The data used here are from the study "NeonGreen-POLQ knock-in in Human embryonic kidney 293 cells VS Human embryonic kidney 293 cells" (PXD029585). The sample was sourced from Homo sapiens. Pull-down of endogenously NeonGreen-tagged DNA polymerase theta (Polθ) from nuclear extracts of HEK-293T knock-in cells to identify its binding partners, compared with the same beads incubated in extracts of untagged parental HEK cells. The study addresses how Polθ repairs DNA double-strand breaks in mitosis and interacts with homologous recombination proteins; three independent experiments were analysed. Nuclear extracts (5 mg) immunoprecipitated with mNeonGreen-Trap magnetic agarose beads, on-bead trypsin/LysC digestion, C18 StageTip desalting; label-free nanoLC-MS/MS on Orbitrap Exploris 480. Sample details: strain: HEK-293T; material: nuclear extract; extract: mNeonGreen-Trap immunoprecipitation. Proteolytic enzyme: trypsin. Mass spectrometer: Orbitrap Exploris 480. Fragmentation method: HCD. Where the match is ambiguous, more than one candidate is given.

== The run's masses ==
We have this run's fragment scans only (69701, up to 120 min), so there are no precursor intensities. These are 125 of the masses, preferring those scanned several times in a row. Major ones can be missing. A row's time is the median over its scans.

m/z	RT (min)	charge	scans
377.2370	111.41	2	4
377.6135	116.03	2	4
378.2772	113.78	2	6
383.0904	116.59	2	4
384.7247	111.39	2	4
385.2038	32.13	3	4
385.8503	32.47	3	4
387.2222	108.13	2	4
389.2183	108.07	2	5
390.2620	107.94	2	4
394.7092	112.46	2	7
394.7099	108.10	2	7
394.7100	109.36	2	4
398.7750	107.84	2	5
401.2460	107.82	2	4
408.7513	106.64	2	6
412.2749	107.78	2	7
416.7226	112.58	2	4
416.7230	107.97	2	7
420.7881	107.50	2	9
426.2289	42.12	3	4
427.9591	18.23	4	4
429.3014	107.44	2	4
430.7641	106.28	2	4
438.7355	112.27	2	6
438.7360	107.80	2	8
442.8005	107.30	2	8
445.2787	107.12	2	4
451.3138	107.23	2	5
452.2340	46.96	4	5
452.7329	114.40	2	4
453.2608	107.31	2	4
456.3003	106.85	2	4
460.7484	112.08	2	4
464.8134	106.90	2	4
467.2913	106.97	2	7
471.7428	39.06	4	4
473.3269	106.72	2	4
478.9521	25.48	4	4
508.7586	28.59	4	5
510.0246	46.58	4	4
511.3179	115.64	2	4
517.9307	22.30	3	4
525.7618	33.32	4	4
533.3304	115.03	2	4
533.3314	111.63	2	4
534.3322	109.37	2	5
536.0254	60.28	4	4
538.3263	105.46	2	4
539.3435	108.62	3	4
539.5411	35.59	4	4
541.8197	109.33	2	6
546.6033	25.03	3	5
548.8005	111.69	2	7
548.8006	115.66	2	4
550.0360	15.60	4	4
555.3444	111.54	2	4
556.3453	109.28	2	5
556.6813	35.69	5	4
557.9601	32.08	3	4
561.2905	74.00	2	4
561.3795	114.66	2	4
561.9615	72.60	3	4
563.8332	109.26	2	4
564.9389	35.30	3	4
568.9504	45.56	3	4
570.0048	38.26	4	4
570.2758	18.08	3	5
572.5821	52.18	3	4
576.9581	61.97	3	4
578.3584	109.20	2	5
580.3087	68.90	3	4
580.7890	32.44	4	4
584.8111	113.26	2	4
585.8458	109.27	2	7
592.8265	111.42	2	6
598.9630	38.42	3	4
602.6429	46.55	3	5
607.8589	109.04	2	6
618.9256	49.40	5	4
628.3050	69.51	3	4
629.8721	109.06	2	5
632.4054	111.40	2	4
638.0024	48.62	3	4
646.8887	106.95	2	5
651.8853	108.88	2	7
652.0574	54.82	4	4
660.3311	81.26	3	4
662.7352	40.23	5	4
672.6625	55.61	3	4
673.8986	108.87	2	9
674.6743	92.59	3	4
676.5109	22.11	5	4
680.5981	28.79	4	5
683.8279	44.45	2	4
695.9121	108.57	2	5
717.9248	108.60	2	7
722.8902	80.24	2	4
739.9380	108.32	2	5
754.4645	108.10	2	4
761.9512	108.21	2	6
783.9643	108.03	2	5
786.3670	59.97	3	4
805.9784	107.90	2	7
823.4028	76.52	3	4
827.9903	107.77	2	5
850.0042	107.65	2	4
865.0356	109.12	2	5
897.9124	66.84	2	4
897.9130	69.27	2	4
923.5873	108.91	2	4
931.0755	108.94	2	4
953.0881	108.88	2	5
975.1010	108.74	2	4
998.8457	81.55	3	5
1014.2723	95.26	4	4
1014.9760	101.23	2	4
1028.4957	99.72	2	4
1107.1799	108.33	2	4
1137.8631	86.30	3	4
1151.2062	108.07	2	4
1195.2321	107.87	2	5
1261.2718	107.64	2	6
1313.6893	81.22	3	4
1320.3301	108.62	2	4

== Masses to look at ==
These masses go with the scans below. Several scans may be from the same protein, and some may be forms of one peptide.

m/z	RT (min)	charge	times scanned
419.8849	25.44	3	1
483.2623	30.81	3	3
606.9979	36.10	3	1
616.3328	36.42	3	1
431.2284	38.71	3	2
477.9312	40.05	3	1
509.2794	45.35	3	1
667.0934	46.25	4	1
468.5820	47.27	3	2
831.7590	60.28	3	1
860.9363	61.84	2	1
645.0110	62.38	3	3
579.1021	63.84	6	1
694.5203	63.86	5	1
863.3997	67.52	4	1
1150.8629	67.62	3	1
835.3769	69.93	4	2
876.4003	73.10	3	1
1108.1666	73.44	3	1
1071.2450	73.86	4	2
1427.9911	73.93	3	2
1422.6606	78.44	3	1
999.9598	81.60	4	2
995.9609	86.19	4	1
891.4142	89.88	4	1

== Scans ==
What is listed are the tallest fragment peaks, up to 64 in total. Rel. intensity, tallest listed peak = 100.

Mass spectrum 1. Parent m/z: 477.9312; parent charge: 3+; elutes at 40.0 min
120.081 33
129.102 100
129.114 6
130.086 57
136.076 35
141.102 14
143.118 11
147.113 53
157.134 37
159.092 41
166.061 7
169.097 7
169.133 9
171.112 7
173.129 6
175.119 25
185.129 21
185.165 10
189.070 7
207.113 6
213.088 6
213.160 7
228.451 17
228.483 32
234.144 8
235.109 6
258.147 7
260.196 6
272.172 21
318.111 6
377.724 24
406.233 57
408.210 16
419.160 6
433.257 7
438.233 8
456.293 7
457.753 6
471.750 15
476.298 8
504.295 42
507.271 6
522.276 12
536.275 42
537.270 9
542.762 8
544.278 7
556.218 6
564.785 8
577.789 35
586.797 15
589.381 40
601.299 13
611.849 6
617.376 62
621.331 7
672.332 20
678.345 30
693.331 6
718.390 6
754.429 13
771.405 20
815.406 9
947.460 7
Annotated peaks:
y1-18	129.102
a1	129.114
y1-17	130.086
imm Y	136.076
y1	147.113
internal GM	189.070
y2	260.196
internal GME	318.111
b6^2	377.724
b7^2	406.233
y7^2	408.210
internal GMET	419.160
b3	433.257
b8^2	471.750
a4	476.298
b4	504.295
b9^2	536.275
b10-18^2	577.789
b10^2	586.797
a5	589.381
b5	617.376
y5	621.331
y6	678.345
b6	754.429
y7	815.406
Match: RYLAIHGMETLK
Reliability: very high, 99%
Other contenders: none close
Source protein: Zinc finger protein 346 (ZNF346, Q9UL40)
Probable co-eluting peptide: ALVAYYQK (2+), giving b2 185.129, y3 438.233, y4 601.299, y5 672.332, y6 771.405

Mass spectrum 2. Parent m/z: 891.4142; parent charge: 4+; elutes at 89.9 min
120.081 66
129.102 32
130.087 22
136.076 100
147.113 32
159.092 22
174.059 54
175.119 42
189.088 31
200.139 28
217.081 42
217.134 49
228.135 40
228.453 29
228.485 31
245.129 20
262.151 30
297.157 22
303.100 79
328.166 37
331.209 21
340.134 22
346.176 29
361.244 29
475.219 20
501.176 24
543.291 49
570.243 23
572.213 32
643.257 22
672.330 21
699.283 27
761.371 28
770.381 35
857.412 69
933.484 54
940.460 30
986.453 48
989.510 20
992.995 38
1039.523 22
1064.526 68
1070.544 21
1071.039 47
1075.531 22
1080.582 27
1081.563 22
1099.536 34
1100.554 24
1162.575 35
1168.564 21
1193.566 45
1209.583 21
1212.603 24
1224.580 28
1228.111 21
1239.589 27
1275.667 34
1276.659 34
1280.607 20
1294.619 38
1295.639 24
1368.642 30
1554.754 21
Annotated peaks:
imm Y	136.076
b1	174.059
y1	175.119
internal AAGP	297.157
b2	303.100
y3	331.209
y5	543.291
y6	672.330
y8	857.412
y9	986.453
y10	1099.536
Match: [+42.0106]-MEYPAPATVQAADGGAAGPYSSSELLEGQEPDGVR
Reliability: high, 90%
Other contenders: none close
Source protein: Zinc finger protein 346 (ZNF346, Q9UL40)

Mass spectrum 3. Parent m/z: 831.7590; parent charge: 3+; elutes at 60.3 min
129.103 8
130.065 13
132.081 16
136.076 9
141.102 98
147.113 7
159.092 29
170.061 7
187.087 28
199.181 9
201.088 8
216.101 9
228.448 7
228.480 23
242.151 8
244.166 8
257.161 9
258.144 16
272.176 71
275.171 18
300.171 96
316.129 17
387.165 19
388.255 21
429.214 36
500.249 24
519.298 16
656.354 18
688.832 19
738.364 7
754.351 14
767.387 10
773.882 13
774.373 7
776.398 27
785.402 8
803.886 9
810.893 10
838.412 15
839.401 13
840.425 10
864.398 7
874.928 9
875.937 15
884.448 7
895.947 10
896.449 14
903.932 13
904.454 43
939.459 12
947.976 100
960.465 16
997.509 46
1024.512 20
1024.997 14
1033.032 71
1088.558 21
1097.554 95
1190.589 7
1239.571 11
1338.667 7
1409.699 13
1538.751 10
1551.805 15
Annotated peaks:
y1-18	129.103
y1	147.113
imm W	159.092
internal EA	201.088
internal IQ	242.151
y2-18	257.161
y2-17	258.144
a2	272.176
y2	275.171
b2	300.171
internal WE	316.129
internal WEA	387.165
y3	388.255
b3	429.214
b4	500.249
y4	519.298
y5	656.354
y6-18	767.387
y13^2	776.398
y6	785.402
y14^2	840.425
y15^2	875.937
y16-17^2	895.947
y16-17^2 isotope	896.449
y16^2	904.454
y17-17^2	939.459
y17^2	947.976
y18^2	997.509
y19-17^2	1024.512
y19^2	1033.032
y20-18^2	1088.558
y20^2	1097.554
y21^2	1190.589
y11-17	1338.667
y13	1551.805
Match: LWEAVSGAQPVGREEVEHMIQK
Reliability: very high, 99%
Other contenders: none close
Source protein: Zinc finger protein 346 (ZNF346, Q9UL40)

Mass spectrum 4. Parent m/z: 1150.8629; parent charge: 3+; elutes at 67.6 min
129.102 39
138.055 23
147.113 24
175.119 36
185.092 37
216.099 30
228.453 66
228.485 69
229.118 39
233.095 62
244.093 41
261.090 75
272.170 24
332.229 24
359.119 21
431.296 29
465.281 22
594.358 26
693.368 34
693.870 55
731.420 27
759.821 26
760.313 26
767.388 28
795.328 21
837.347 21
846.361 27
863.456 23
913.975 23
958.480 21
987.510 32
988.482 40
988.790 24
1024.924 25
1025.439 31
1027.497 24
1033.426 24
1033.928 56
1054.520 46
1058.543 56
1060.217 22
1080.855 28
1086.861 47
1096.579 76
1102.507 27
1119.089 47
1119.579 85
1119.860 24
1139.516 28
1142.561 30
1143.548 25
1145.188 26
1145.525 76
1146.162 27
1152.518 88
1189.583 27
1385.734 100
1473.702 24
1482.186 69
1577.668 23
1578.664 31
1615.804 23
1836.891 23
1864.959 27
Annotated peaks:
y1-18	129.102
y1	147.113
y3	332.229
y4	431.296
y5	594.358
y12^2	693.368
y12^2 isotope	693.870
y6	731.420
b14-17^2	795.328
y17^2	958.480
b18-17^2	1024.924
b18^2	1033.426
b18^2 isotope	1033.928
precursor-17^3	1145.188
precursor-17^3 isotope	1145.525
y12	1385.734
y26^2	1473.702
Match: EM[+15.9949]IDPDKFCSLCHAT[-18.0106]FNDPVMAQQHYVGKK
Reliability: very low, 15%
Other contenders: EM[+15.9949]IDPDKFCSLCHATFND[-18.0106]PVMAQQHYVGKK, very low, 15%; another sequence or form, moderate, 70%
Source protein: Zinc finger protein 346 (ZNF346, Q9UL40), if the peptide is right

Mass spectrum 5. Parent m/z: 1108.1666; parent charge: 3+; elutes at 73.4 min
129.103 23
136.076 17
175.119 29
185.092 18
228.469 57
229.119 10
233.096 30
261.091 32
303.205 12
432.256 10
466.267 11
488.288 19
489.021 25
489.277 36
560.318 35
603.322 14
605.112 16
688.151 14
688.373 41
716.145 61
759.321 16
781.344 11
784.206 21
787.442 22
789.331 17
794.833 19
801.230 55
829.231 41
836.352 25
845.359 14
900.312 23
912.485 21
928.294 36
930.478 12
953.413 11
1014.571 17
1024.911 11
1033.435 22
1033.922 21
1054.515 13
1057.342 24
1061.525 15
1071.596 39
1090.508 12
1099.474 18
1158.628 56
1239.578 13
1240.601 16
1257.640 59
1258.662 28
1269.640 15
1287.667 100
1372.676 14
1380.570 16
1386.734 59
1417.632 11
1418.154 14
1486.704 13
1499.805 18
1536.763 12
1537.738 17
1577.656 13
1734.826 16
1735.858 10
Annotated peaks:
y1-18	129.103
imm Y	136.076
y3	303.205
y4	466.267
y5	603.322
b13^2	759.321
b14^2	794.833
b15-18^2	836.352
b15^2	845.359
y8	930.478
b18-17^2	1024.911
b18^2	1033.435
y9	1061.525
y22-18^2	1239.578
y11-17	1240.601
y11	1257.640
y12	1372.676
b12	1380.570
y13	1486.704
y15	1734.826
Match: EM[+15.9949]IDPD[-18.0106]KFCSLCHATFNDPVMAQQHYVGK
Reliability: very low, 10%
Other contenders: EM[+15.9949]ID[-18.0106]PDKFCSLCHATFNDPVMAQQHYVGK, very low, 10%; E[-18.0106]M[+15.9949]IDPDKFCSLCHATFNDPVMAQQHYVGK, very low, 5%; EM[+15.9949]IDPDKFCS[-18.0106]LCHATFNDPVMAQQHYVGK, very low, 5%; another sequence or form, moderate, 70%
Source protein: Zinc finger protein 346 (ZNF346, Q9UL40), if the peptide is right

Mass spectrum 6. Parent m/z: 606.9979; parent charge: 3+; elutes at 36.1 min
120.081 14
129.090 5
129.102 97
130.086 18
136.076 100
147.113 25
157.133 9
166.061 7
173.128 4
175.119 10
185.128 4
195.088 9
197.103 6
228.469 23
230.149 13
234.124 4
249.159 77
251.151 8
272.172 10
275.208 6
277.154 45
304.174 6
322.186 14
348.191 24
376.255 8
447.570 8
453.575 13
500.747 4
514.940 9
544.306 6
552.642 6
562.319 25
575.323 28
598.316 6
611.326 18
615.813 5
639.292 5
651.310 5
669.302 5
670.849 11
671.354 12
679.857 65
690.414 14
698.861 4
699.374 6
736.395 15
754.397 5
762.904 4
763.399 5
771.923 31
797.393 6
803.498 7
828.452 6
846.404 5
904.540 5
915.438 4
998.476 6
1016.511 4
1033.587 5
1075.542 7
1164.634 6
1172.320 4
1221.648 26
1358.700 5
Annotated peaks:
y1-18	129.102
y1-17	130.086
imm Y	136.076
y1	147.113
internal LA-28	157.133
internal LA	185.128
internal HG	195.088
internal TK	230.149
a2	249.159
internal IH	251.151
y2	275.208
b2	277.154
internal AIH	322.186
b3	348.191
y3	376.255
y5-18	544.306
y15^3	552.642
y5	562.319
y11^2	611.326
y12-18^2	670.849
y12-18^2 isotope	671.354
y12^2	679.857
y6	690.414
y13^2	736.395
y14-17^2	763.399
y14^2	771.923
y7	803.498
y15^2	828.452
y8	904.540
b8	915.438
b9-18	998.476
y9	1033.587
y10	1164.634
y11	1221.648
y12	1358.700
Match: YLAIHGMETLKGETKK
Reliability: very high, 99%
Other contenders: none close
Source protein: Zinc finger protein 346 (ZNF346, Q9UL40)

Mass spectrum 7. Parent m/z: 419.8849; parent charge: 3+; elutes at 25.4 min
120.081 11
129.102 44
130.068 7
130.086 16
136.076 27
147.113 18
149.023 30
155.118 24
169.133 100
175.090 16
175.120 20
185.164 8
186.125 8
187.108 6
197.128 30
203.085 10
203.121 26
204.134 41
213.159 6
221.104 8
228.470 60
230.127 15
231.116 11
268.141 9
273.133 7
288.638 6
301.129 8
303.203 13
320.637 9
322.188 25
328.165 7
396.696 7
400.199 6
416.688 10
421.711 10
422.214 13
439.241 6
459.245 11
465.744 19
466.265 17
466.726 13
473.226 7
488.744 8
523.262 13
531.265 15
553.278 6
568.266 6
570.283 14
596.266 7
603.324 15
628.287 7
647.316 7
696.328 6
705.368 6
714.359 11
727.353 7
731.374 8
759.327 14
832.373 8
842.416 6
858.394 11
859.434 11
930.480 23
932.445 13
Annotated peaks:
y1-18	129.102
y1-17	130.086
imm Y	136.076
y1	147.113
a2	169.133
internal MA-28	175.090
y2-18	186.125
y2-17	187.108
b2	197.128
internal MA	203.085
internal VM-28	203.121
y2	204.134
internal VM	231.116
internal HY-28	273.133
internal HY	301.129
y3	303.203
b3	328.165
b7^2	396.696
internal HYV	400.199
y7-17^2	421.711
y8^2	465.744
y4	466.265
y9^2	531.265
y5	603.324
y6-17	714.359
y7-17	842.416
y7	859.434
y8	930.480
Match: PVMAQQHYVGK
Reliability: very high, 99%
Other contenders: none close
Source protein: Zinc finger protein 346 (ZNF346, Q9UL40)

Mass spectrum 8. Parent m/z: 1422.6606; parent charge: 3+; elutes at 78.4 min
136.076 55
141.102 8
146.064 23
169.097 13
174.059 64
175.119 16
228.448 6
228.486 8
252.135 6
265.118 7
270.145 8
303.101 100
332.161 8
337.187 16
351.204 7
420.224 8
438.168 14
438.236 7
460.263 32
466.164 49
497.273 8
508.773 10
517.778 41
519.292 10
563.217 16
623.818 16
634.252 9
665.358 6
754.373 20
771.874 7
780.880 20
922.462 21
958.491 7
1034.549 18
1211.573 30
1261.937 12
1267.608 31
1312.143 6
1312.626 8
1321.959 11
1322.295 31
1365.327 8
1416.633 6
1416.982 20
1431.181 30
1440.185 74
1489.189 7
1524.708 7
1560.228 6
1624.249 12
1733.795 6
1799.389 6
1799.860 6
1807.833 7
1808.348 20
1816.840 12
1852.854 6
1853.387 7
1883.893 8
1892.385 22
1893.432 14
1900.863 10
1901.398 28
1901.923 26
Against scan 2, this peptide measures about 703.33 Da heavier. The peaks in common include that scan's b1, b2 and y1. Shifted by that mass: scan 2's y3 to 1034.549 (y8 here).
Annotated peaks:
imm Y	136.076
internal PA-28	141.102
a1	146.064
internal PA	169.097
b1	174.059
y1	175.119
internal PAT-18	252.135
internal PAT	270.145
b2	303.101
internal YPA	332.161
internal PAPA	337.187
a3	438.168
internal PAPAT	438.236
y3	460.263
b3	466.164
internal PATVQ	497.273
y8-18^2	508.773
y8^2	517.778
b4	563.217
y10^2	623.818
b5	634.252
y13-18^2	771.874
y13^2	780.880
y16^2	958.491
y8	1034.549
y37^3	1267.608
y38^3	1321.959
y38^3 isotope	1322.295
precursor-17^3	1416.982
y27-18^2	1431.181
y27^2	1440.185
y28-17^2	1489.189
y29-17^2	1524.708
y30-17^2	1560.228
y31-17^2	1624.249
y35-17^2	1808.348
y37-17^2	1892.385
Match: [+42.0106]-MEYPAPATVQAADGGAAGPYSSSELLEGQEPDGVRFDRER
Reliability: high, 90%
Other contenders: none close
Source protein: Zinc finger protein 346 (ZNF346, Q9UL40)

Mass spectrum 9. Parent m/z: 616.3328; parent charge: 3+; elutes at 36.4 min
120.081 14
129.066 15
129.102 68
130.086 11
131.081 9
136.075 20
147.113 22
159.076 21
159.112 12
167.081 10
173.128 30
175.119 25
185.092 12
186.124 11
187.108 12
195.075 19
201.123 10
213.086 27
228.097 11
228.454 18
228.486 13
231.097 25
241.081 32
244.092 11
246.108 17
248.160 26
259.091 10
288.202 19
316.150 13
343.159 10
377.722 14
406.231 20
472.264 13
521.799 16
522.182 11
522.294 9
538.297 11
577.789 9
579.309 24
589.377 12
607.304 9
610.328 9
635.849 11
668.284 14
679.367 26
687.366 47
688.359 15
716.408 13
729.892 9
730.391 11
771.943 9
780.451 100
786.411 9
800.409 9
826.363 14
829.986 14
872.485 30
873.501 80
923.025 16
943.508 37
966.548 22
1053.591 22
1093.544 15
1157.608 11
Relative to scan 1, the neutral mass is about 415.20 Da heavier. Recurring here: scan 1's b6^2, b7^2 and y1. Moved by the same mass: scan 1's y6 to 1093.544 (y10 here).
Annotated peaks:
y1-18	129.102
y1-17	130.086
imm Y	136.075
y1	147.113
y2	248.160
b6^2	377.722
b7^2	406.231
b10-18^2	577.789
y11-17^2	607.304
precursor-18^3	610.328
b14^2	800.409
y10	1093.544
Match: RYLAIHGMETLKGETK
Reliability: high, 90%
Other contenders: none close
Source protein: Zinc finger protein 346 (ZNF346, Q9UL40)

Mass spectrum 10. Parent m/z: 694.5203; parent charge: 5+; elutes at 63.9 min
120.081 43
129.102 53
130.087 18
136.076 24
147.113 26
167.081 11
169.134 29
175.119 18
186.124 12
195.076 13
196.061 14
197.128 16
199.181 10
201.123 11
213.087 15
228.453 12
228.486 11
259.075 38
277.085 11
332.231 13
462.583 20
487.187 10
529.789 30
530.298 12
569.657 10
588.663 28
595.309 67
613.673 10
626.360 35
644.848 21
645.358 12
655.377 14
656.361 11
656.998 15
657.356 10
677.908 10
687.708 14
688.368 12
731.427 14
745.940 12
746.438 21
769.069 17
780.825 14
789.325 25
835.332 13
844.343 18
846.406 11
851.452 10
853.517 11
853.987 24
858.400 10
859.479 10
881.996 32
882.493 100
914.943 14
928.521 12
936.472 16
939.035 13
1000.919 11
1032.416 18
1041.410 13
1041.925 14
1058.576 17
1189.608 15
Annotated peaks:
imm F	120.081
y1-18	129.102
y1-17	130.087
imm Y	136.076
y1	147.113
b2-64	213.087
b2-18	259.075
b2	277.085
y3	332.231
y12^3	462.583
b4-18	487.187
y9^2	529.789
y10^2	595.309
y11^2	644.848
y6	731.427
y7	859.479
y9	1058.576
y10	1189.608
Match: EM[+15.9949]IDPDKFCSLCHATFNDPVMAQQHYVGKK
Reliability: high, 90%
Other contenders: none close
Source protein: Zinc finger protein 346 (ZNF346, Q9UL40)

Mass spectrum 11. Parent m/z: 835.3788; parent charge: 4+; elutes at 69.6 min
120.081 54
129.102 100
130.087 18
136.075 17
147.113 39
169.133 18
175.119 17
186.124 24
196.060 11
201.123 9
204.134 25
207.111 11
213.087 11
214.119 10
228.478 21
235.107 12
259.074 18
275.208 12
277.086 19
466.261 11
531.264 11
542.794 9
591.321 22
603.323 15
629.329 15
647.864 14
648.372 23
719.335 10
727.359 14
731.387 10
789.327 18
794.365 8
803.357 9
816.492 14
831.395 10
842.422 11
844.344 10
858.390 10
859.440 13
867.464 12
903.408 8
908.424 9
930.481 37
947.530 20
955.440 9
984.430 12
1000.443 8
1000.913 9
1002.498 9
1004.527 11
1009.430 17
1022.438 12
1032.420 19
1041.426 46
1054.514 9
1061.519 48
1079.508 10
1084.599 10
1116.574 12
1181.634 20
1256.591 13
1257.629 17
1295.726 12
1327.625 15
Annotated peaks:
imm F	120.081
y1-18	129.102
y1-17	130.087
imm Y	136.075
y1	147.113
y2-18	186.124
y2	204.134
y4	466.261
y9^2	531.264
y5	603.323
y11^2	629.329
y6	731.387
y7-17	842.422
y7	859.440
y8	930.481
b18-18^2	1032.420
b18^2	1041.426
y9	1061.519
y11	1257.629
Match: EMIDPDK[+14.0157]FCSLCHATFNDPVMAQQHYVGK
Reliability: very low, 15%
Other contenders: E[+14.0157]MIDPDKFCSLCHATFNDPVMAQQHYVGK, very low, 10%; another sequence or form, moderate, 75%
Source protein: Zinc finger protein 346 (ZNF346, Q9UL40), if the peptide is right

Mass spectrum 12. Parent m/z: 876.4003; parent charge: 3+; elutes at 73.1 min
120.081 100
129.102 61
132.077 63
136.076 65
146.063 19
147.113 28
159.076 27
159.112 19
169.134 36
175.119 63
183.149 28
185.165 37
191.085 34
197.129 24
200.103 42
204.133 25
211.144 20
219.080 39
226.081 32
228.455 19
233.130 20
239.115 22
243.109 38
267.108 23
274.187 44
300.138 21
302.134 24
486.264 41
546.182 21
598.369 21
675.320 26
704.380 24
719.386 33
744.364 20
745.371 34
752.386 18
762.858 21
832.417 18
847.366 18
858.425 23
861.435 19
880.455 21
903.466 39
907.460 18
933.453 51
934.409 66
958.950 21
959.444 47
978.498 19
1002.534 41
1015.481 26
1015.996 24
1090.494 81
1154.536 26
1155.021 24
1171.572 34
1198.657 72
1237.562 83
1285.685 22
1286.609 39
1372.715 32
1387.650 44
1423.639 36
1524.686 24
Annotated peaks:
imm F	120.081
y1-18	129.102
imm Y	136.076
y1	147.113
y3^2	159.112
y2	204.133
b2-17	226.081
b2	243.109
b5	546.182
y6	704.380
y7	832.417
y8	903.466
y17^2	933.453
y9	1002.534
y11	1198.657
y12	1285.685
y13	1372.715
Match: NQCCPICNMTFSSPVVAQSHYLGK
Reliability: very high, 99%
Other contenders: none close
Source protein: Zinc finger protein 346 (ZNF346, Q9UL40)

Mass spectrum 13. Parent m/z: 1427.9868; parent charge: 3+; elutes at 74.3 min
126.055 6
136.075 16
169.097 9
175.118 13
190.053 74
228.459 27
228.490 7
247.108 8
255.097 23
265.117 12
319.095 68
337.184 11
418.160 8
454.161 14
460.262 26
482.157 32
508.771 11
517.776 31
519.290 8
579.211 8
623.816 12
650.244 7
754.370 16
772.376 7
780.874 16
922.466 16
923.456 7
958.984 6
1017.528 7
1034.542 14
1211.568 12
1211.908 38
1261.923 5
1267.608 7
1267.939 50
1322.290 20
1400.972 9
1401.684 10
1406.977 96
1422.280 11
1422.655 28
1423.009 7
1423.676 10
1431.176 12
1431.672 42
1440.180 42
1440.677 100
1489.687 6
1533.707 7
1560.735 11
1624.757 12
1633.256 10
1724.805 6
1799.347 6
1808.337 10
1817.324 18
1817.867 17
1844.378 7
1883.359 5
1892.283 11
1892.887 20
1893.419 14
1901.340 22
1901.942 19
Relative to scan 8, this peptide measures about 15.98 Da heavier. Recurring here: scan 8's y1, y3, y8, y8^2, y10^2, y13^2, y27^2 and y37^3. Shifted by that mass: that scan's b5 to 650.244.
Annotated peaks:
imm Y	136.075
y1	175.118
b1	190.053
b2-64	255.097
b2	319.095
internal PAPA	337.184
b3-64	418.160
a3	454.161
y3	460.262
b3	482.157
y8-18^2	508.771
y8^2	517.776
b4	579.211
y10^2	623.816
b5	650.244
y13^2	780.874
y8-17	1017.528
y8	1034.542
y37^3	1267.608
y27-18^2	1431.176
y27-17^2	1431.672
y27^2	1440.180
y27^2 isotope	1440.677
y13	1560.735
y35-17^2	1808.337
Match: [+42.0106]-M[+15.9949]EYPAPATVQAADGGAAGPYSSSELLEGQEPDGVRFDRER
Reliability: high, 90%
Other contenders: none close
Source protein: Zinc finger protein 346 (ZNF346, Q9UL40)

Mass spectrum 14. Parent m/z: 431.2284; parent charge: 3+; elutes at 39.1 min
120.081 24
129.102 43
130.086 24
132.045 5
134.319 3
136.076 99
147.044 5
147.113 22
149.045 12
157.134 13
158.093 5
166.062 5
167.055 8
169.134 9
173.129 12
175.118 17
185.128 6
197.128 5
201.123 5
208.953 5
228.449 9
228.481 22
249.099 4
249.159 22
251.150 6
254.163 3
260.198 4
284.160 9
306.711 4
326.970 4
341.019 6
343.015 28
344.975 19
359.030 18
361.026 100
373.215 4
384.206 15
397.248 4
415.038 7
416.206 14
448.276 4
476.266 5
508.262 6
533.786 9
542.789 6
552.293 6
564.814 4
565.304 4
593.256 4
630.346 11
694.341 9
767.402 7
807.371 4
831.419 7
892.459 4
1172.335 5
Relative to scan 6, the neutral mass is about 527.31 Da lighter. Recurring here: scan 6's y1. Shifted by that mass, divided by the ion's charge: scan 6's y11 to 694.341 (y6 here), y12^2 to 416.206 (y7^2 here), y14^2 to 508.262 (y9^2 here).
Annotated peaks:
y1-18	129.102
y1-17	130.086
imm Y	136.076
y1	147.113
a2	249.159
y2	260.198
y7-64^2	384.206
y7^2	416.206
y9-64^2	476.266
y9^2	508.262
y10^2	564.814
y6-64	630.346
y6	694.341
y7-64	767.402
y7	831.419
Match: YLAIHGM[+15.9949]ETLK
Reliability: very high, 99%
Other contenders: none close
Source protein: Zinc finger protein 346 (ZNF346, Q9UL40)

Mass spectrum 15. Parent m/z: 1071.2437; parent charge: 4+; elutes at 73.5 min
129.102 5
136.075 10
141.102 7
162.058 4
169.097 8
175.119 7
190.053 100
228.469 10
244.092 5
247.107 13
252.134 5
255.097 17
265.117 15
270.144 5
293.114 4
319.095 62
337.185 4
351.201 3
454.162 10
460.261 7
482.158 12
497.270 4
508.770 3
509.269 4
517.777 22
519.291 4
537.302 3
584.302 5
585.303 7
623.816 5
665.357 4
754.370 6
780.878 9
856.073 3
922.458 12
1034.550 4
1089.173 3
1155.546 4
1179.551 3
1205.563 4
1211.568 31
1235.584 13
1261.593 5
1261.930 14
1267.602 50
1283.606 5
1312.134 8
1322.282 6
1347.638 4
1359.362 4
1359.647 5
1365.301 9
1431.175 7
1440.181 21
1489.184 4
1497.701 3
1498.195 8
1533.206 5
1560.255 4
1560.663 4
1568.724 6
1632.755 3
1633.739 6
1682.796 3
The same neutral mass as scan 13, at another charge. The peaks in common include scan 13's y1, y3, y8, y8^2, y10^2, y13^2, y27^2 and y37^3.
Annotated peaks:
imm Y	136.075
internal PA-28	141.102
a1	162.058
internal PA	169.097
y1	175.119
b1	190.053
internal ADG	244.092
internal PAT-18	252.134
b2-64	255.097
internal EY-28	265.117
internal PAT	270.144
internal EY	293.114
b2	319.095
internal PAPA	337.185
a3	454.162
y3	460.261
b3	482.158
internal PATVQ	497.270
y8-18^2	508.770
y8-17^2	509.269
y8^2	517.777
internal PAPATV	537.302
y10^2	623.816
y13^2	780.878
y22^3	856.073
y8	1034.550
y33^3	1155.546
y35^3	1211.568
y37^3	1267.602
y22^2	1283.606
y24^2	1347.638
y27-18^2	1431.175
y27^2	1440.181
y28-17^2	1489.184
y28^2	1497.701
y28^2 isotope	1498.195
y29^2	1533.206
y30^2	1568.724
y31^2	1632.755
Match: [+42.0106]-M[+15.9949]EYPAPATVQAADGGAAGPYSSSELLEGQEPDGVRFDRER
Reliability: high, 90%
Other contenders: none close
Source protein: Zinc finger protein 346 (ZNF346, Q9UL40)

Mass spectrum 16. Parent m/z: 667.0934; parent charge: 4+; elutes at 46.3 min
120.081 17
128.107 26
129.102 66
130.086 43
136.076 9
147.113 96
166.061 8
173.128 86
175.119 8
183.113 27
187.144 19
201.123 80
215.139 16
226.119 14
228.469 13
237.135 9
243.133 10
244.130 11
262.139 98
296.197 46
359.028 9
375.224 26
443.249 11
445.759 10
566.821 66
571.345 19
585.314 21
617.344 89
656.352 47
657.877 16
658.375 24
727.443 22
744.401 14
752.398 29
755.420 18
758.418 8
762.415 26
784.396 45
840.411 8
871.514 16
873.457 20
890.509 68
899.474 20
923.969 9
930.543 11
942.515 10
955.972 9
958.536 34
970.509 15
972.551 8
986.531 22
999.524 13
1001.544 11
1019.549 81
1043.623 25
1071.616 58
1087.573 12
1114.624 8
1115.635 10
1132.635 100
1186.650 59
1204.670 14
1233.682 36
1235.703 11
Annotated peaks:
y1-18	129.102
y1-17	130.086
y1	147.113
b4	585.314
b5	656.352
y13-64^2	752.398
b6	755.420
y13^2	784.396
b22^3	840.411
b8	899.474
y17-64^2	923.969
a9	942.515
y17^2	955.972
b9	970.509
Match: RLWEAVSGAQPVGREEVEHM[+15.9949]IQK
Reliability: high, 90%
Other contenders: none close
Source protein: Zinc finger protein 346 (ZNF346, Q9UL40)
Probable co-eluting peptide: VTLEYRPVIDK (2+), giving b2 201.123, y2 262.139, y3 375.224, b4 443.249, y5 571.345, y6 727.443, b6 762.415, y7 890.509, b8 958.536, y8 1019.549, b9 1071.616, y9 1132.635, b10 1186.650, y10 1233.682

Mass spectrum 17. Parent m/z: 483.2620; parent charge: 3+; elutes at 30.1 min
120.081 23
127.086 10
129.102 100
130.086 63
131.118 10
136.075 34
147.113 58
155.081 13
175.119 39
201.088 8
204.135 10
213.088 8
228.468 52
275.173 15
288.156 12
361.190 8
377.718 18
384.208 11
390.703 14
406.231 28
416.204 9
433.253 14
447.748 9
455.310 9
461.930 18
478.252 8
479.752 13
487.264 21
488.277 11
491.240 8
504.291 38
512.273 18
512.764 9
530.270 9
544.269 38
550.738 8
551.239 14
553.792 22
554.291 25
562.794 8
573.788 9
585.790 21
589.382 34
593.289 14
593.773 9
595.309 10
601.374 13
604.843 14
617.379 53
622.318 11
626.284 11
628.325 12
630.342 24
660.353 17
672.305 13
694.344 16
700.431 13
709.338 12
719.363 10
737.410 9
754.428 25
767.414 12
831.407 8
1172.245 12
Compared with scan 1, this peptide measures about 15.99 Da heavier. Recurring here: that scan's b3, b4, b5, b6, b6^2, b7^2 and y1. Shifted by that mass, divided by the ion's charge: scan 1's b8^2 to 479.752, b9^2 to 544.269, y6 to 694.344, y7 to 831.407, y7^2 to 416.204.
Annotated peaks:
y1-18	129.102
y1-17	130.086
imm Y	136.075
y1	147.113
b6^2	377.718
y7-64^2	384.208
b7^2	406.231
y7^2	416.204
b3	433.253
precursor-64^3	461.930
b8^2	479.752
b4-17	487.264
b4	504.291
b9^2	544.269
b10-18^2	585.790
a5	589.382
b5	617.379
y6-64	630.342
y6	694.344
b6-17	737.410
b6	754.428
y7	831.407
Match: RYLAIHGM[+15.9949]ETLK
Reliability: very high, 99%
Other contenders: none close
Source protein: Zinc finger protein 346 (ZNF346, Q9UL40)

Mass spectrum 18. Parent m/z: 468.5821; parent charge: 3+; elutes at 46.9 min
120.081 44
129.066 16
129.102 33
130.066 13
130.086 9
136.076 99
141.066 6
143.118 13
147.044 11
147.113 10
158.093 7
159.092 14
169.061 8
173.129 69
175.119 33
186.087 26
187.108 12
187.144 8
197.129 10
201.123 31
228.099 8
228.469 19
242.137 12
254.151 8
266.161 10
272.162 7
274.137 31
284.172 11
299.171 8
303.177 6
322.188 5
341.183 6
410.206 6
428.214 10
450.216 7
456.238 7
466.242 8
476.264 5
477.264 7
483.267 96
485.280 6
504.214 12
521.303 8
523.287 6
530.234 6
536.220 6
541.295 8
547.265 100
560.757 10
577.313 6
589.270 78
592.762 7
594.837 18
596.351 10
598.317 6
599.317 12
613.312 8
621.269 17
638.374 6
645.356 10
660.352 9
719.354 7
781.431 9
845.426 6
Annotated peaks:
y1-17	158.093
a2	173.129
y1	175.119
b2	201.123
y4-64^2	242.137
b3-18	254.151
b3	272.162
y4^2	274.137
internal LGQ	299.171
y2	303.177
b4-18	341.183
b5-18	428.214
y3	450.216
y4-64	483.267
y9^2	523.287
y4-17	530.234
b6-18	541.295
y4	547.265
y5-64	596.351
b7-18	598.317
y5	660.352
y7-64	781.431
y7	845.426
Match: TVASSLGQIPM[+15.9949]QR
Reliability: very high, 99%
Other contenders: none close
Source protein: Zinc finger protein 346 (ZNF346, Q9UL40)

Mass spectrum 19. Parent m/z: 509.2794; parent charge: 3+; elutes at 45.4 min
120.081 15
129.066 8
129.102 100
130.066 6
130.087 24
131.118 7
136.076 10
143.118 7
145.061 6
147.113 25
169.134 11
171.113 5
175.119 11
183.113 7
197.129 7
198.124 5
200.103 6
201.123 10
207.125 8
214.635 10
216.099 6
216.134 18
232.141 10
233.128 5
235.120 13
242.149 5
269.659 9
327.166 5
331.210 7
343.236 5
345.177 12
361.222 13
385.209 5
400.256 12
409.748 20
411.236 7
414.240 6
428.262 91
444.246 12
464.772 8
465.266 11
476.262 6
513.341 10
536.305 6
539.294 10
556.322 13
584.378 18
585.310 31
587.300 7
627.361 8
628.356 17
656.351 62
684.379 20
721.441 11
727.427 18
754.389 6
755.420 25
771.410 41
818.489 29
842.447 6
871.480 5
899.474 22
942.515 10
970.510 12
Relative to scan 16, this peptide measures about 1139.53 Da lighter. The peaks in common include that scan's b4, b5, b6, b8 and b9. Moved by the same mass, divided by the ion's charge: that scan's y13^2 to 214.635 (y4^2 here).
Annotated peaks:
internal GA	129.066
internal AV-28	143.118
internal SG	145.061
internal PV-28	169.134
internal AV	171.113
y1	175.119
internal PV	197.129
internal AQ	200.103
y4^2	214.635
internal SGA	216.099
y2	232.141
y3	331.210
y4-17	411.236
y4	428.262
y5-17	539.294
y5	556.322
b4	585.310
y6	627.361
a5	628.356
b5	656.351
y7	684.379
a6	727.427
y8-17	754.389
b6	755.420
y8	771.410
b7	842.447
a8	871.480
b8	899.474
a9	942.515
b9	970.510
Match: RLWEAVSGAQPVGR
Reliability: very high, 99%
Other contenders: none close
Source protein: Zinc finger protein 346 (ZNF346, Q9UL40)

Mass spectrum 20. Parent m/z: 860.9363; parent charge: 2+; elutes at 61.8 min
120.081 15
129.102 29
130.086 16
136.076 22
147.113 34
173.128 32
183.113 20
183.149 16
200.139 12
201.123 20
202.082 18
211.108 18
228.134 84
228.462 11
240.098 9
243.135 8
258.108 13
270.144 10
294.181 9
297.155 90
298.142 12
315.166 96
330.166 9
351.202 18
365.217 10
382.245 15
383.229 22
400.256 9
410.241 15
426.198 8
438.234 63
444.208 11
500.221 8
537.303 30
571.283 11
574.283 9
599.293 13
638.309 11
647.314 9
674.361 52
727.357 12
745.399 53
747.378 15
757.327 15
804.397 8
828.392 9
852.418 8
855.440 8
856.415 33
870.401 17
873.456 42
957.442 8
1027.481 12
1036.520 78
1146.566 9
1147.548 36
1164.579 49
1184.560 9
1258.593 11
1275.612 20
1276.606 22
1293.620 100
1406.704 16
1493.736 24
Annotated peaks:
imm F	120.081
y1-18	129.102
y1-17	130.086
imm Y	136.076
y1	147.113
internal SI-28	173.128
internal SI-18	183.113
a2	200.139
internal SI	201.123
internal NS	202.082
b2-17	211.108
b2	228.134
internal EQ-18	240.098
internal IE	243.135
internal EQ	258.108
y2	294.181
b3-18	297.155
b3-17	298.142
b3	315.166
internal SIE	330.166
y3	351.202
b4-18	410.241
y4	438.234
internal NSIE	444.208
y5	537.303
y10-17^2	574.283
y11-18^2	638.309
y11^2	647.314
y6	674.361
y7	745.399
y13^2	747.378
y14^2	804.397
precursor-17^2	852.418
y8-18	855.440
y8	873.456
y9	1036.520
y10-18	1146.566
y10-17	1147.548
y10	1164.579
b10	1184.560
y11-18	1275.612
y11-17	1276.606
y11	1293.620
y12	1406.704
y13	1493.736
Match: LNSIEQYQAHVSGFK
Reliability: very high, 99%
Other contenders: none close
Source protein: Zinc finger protein 346 (ZNF346, Q9UL40)

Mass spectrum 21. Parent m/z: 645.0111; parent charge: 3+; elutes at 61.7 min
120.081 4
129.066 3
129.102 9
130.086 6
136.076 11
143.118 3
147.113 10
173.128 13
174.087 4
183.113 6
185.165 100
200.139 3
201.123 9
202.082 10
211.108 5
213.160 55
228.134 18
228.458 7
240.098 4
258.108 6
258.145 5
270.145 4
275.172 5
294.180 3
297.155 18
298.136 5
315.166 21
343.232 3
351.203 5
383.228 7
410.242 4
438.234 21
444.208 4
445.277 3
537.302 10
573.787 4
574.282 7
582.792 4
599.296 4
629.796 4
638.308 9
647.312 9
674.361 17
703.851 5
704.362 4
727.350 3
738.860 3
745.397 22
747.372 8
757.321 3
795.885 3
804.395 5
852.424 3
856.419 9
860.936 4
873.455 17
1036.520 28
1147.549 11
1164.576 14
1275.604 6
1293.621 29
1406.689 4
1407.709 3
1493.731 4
Compared with scan 20, the neutral mass is about 212.15 Da heavier. Shared peaks include that scan's y8, y9, y10, y11, y11^2, y13, y13^2 and y14^2.
Annotated peaks:
imm F	120.081
y1-18	129.102
y1-17	130.086
imm Y	136.076
y1	147.113
internal SI-28	173.128
internal NS-28	174.087
internal SI-18	183.113
a2	185.165
internal LN-28	200.139
internal SI	201.123
internal NS	202.082
y4-17^2	211.108
b2	213.160
internal LN	228.134
internal EQ-18	240.098
internal EQ	258.108
y2	294.180
internal LNS-18	297.155
internal LNS	315.166
y3	351.203
y4	438.234
internal NSIE	444.208
y5	537.302
y10-18^2	573.787
y10-17^2	574.282
y10^2	582.792
y11-18^2	638.308
y11^2	647.312
y6	674.361
y12^2	703.851
y13-17^2	738.860
y7	745.397
y13^2	747.372
y14-17^2	795.885
y14^2	804.395
y15-17^2	852.424
y15^2	860.936
y8	873.455
y9	1036.520
y10-17	1147.549
y10	1164.576
y11-18	1275.604
y11	1293.621
y13	1493.731
Match: IVLNSIEQYQAHVSGFK
Reliability: very high, 99%
Other contenders: none close
Source protein: Zinc finger protein 346 (ZNF346, Q9UL40)

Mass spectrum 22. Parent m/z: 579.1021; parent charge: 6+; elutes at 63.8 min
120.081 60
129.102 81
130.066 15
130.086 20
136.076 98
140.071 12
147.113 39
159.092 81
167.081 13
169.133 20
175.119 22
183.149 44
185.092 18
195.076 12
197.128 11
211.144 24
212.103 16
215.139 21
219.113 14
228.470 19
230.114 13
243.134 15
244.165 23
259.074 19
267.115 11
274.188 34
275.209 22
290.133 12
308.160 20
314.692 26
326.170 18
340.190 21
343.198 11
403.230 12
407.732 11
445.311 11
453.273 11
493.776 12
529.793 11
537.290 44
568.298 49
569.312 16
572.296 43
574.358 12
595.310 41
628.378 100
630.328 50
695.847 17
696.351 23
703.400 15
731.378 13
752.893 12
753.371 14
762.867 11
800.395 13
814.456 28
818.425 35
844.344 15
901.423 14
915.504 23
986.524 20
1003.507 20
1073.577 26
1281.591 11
Annotated peaks:
imm F	120.081
y1-18	129.102
y1-17	130.086
imm Y	136.076
y1	147.113
b2-18	259.074
y2	275.209
b3-64	326.170
y9^2	529.793
y10^2	595.310
Match: EM[+15.9949]IDPDKFCSLCHATFN[+0.9840]DPVMAQQHYVGKK
Reliability: very low, 35%
Other contenders: EM[+15.9949]IDPDKFCSLCHATFNDPVMAQQHYVGKK isolated at M+1, very low, 20%; another sequence or form, low, 45%
Source protein: Zinc finger protein 346 (ZNF346, Q9UL40), if the peptide is right

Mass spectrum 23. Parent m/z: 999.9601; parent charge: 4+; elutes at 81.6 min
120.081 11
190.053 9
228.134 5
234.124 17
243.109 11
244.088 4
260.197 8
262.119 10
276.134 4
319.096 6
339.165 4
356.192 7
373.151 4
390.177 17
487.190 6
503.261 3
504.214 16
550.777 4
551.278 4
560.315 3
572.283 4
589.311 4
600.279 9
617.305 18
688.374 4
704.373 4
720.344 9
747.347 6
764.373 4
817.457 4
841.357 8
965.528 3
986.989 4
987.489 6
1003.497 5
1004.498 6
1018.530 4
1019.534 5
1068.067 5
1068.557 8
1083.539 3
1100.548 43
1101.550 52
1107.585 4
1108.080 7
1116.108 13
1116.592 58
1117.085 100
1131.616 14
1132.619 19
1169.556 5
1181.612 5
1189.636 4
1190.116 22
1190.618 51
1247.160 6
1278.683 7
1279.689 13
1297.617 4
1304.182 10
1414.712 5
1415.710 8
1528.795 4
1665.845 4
Relative to scan 13, this peptide measures about 285.13 Da lighter. The peaks in common include scan 13's b1 and b2. Moved by the same mass, divided by the ion's charge: scan 13's y27^2 to 1297.617 (y25^2 here).
Annotated peaks:
imm F	120.081
b1	190.053
b2	319.096
y21^2	1169.556
y25^2	1297.617
Match: [+42.0106]-M[+15.9949]EYPAPATVQAADGGAAGPYSSSELLEGQEPDGVRFDR
Reliability: low, 60%
Other contenders: another sequence or form, low, 40%
Source protein: Zinc finger protein 346 (ZNF346, Q9UL40), if the peptide is right
Probable co-eluting peptide: NFQNIFPPSATLHLSNIPPSVSEEDLK (3+), giving y2 260.197, b2 262.119, b3 390.177, b5 617.305, y6 720.344, b6 764.373, y9 1003.497, y10 1100.548, y13 1414.712

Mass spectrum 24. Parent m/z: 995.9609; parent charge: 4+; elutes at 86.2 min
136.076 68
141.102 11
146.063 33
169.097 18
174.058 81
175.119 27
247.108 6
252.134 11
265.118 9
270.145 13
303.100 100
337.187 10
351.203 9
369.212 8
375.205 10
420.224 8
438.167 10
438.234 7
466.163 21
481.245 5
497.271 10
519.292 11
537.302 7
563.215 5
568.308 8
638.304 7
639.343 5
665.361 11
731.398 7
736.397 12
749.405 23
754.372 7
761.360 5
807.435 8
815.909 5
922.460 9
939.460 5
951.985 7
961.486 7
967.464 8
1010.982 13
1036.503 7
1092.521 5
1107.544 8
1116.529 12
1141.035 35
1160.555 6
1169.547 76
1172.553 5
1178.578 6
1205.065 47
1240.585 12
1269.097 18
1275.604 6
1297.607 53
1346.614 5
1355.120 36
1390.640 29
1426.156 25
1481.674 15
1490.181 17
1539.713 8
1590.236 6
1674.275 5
Relative to scan 8, this peptide measures about 285.15 Da lighter. Shared peaks include that scan's b1, b2, b3, b4 and y1. Shifted by that mass, divided by the ion's charge: that scan's y8 to 749.405 (y6 here), y8^2 to 375.205 (y6^2 here), y10^2 to 481.245 (y8^2 here), y13^2 to 638.304 (y11^2 here), y16^2 to 815.909 (y14^2 here).
Annotated peaks:
imm Y	136.076
internal PA-28	141.102
a1	146.063
internal PA	169.097
b1	174.058
y1	175.119
internal PAT-18	252.134
internal PAT	270.145
b2	303.100
internal PAPA	337.187
internal PATV	369.212
y6^2	375.205
a3	438.167
internal PAPAT	438.234
b3	466.163
y8^2	481.245
internal PATVQ	497.271
internal PAPATV	537.302
b4	563.215
internal PATVQA	568.308
y11^2	638.304
y6-18	731.398
y6	749.405
y14^2	815.909
y8	961.486
y17^2	967.464
y18^2	1010.982
y19^2	1092.521
y33^3	1116.529
y20^2	1141.035
y21^2	1169.547
y35^3	1172.553
y22^2	1205.065
y23^2	1240.585
y24^2	1269.097
y11	1275.604
y25^2	1297.607
y26-17^2	1346.614
y26^2	1355.120
y27^2	1390.640
y28^2	1426.156
y29-17^2	1481.674
y29^2	1490.181
y30^2	1539.713
y31^2	1590.236
y33^2	1674.275
Match: [+42.0106]-MEYPAPATVQAADGGAAGPYSSSELLEGQEPDGVRFDR
Reliability: very high, 99%
Other contenders: none close
Source protein: Zinc finger protein 346 (ZNF346, Q9UL40)

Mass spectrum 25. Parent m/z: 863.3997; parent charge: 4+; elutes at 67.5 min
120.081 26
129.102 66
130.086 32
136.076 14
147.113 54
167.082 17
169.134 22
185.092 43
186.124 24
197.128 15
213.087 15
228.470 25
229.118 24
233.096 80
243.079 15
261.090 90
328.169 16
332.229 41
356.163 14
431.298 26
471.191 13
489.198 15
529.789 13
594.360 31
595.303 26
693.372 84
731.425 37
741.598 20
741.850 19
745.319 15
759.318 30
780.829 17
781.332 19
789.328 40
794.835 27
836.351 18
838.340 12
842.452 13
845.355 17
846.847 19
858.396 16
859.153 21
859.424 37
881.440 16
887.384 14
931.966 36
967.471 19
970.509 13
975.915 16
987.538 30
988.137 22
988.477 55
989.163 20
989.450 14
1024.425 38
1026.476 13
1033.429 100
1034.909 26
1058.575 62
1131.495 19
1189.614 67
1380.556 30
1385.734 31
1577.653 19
Relative to scan 10, this peptide measures about 18.00 Da lighter. The peaks in common include scan 10's y1, y3, y6, y9, y9^2 and y10.
Annotated peaks:
imm F	120.081
y1-18	129.102
y1-17	130.086
imm Y	136.076
y1	147.113
internal PV-28	169.134
internal DP-28	185.092
internal GK	186.124
internal PV	197.128
internal DP	213.087
internal ID	229.118
a2	233.096
b2-18	243.079
b2	261.090
internal PVM	328.169
y3	332.229
b3-18	356.163
y4	431.298
b4-18	471.191
b4	489.198
y9^2	529.789
y5	594.360
y12^2	693.372
y6	731.425
b13^2	759.318
b14^2	794.835
b15-18^2	836.351
y7-17	842.452
precursor-17^4	859.153
y15^2	881.440
y16^2	931.966
y8-17	970.509
b17^2	975.915
y8	987.538
y26^3	988.137
y26^3 isotope	988.477
b18-18^2	1024.425
y27^3	1026.476
b18^2	1033.429
y9	1058.575
b20^2	1131.495
y10	1189.614
b12	1380.556
y12	1385.734
Match: EMIDP[+15.9949]DKFCS[-18.0106]LCHATFNDPVMAQQHYVGKK
Reliability: moderate, 75%
Other contenders: EMIDPDKFCS[-18.0106]LCH[+15.9949]ATFNDPVMAQQHYVGKK, very low, 10%
Source protein: Zinc finger protein 346 (ZNF346, Q9UL40)

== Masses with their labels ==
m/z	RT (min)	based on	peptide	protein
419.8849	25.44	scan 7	PVMAQQHYVGK	ZNF346
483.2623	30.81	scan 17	RYLAIHGM[+15.9949]ETLK	ZNF346
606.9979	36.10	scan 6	YLAIHGMETLKGETKK	ZNF346
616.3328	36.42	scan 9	RYLAIHGMETLKGETK	ZNF346
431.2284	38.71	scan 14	YLAIHGM[+15.9949]ETLK	ZNF346
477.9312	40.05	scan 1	RYLAIHGMETLK	ZNF346
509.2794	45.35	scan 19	RLWEAVSGAQPVGR	ZNF346
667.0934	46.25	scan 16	RLWEAVSGAQPVGREEVEHM[+15.9949]IQK	ZNF346
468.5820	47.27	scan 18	TVASSLGQIPM[+15.9949]QR	ZNF346
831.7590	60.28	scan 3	LWEAVSGAQPVGREEVEHMIQK	ZNF346
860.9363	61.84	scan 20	LNSIEQYQAHVSGFK	ZNF346
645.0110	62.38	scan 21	IVLNSIEQYQAHVSGFK	ZNF346
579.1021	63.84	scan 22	EM[+15.9949]IDPDKFCSLCHATFN[+0.9840]DPVMAQQHYVGKK (only a guess)	ZNF346, if the peptide is right
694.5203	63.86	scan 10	EM[+15.9949]IDPDKFCSLCHATFNDPVMAQQHYVGKK	ZNF346
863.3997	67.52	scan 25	EMIDP[+15.9949]DKFCS[-18.0106]LCHATFNDPVMAQQHYVGKK (site uncertain)	ZNF346
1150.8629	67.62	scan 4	EM[+15.9949]IDPDKFCSLCHAT[-18.0106]FNDPVMAQQHYVGKK (only a guess)	ZNF346, if the peptide is right
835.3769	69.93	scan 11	EMIDPDK[+14.0157]FCSLCHATFNDPVMAQQHYVGK (only a guess)	ZNF346, if the peptide is right
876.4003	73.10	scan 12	NQCCPICNMTFSSPVVAQSHYLGK	ZNF346
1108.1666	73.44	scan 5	EM[+15.9949]IDPD[-18.0106]KFCSLCHATFNDPVMAQQHYVGK (only a guess)	ZNF346, if the peptide is right
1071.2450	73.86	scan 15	[+42.0106]-M[+15.9949]EYPAPATVQAADGGAAGPYSSSELLEGQEPDGVRFDRER	ZNF346
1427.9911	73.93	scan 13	[+42.0106]-M[+15.9949]EYPAPATVQAADGGAAGPYSSSELLEGQEPDGVRFDRER	ZNF346
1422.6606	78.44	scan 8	[+42.0106]-MEYPAPATVQAADGGAAGPYSSSELLEGQEPDGVRFDRER	ZNF346
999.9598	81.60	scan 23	[+42.0106]-M[+15.9949]EYPAPATVQAADGGAAGPYSSSELLEGQEPDGVRFDR (uncertain)	ZNF346, if the peptide is right
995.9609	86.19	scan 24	[+42.0106]-MEYPAPATVQAADGGAAGPYSSSELLEGQEPDGVRFDR	ZNF346
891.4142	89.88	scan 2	[+42.0106]-MEYPAPATVQAADGGAAGPYSSSELLEGQEPDGVR	ZNF346

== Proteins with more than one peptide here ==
- Scans 1, 2, 3, 6, 7, 8, 9, 10, 12, 13, 14, 15, 16, 17, 18, 19, 20, 21, 24 and 25: 16 peptides of Zinc finger protein 346 (ZNF346, Q9UL40). These scans cover residues 1-40, 43-65, 103-119, 133-156, 179-208, 246-262 and 270-282 of its 294 residues. Scans 4, 5, 11, 22 and 23 may belong here too.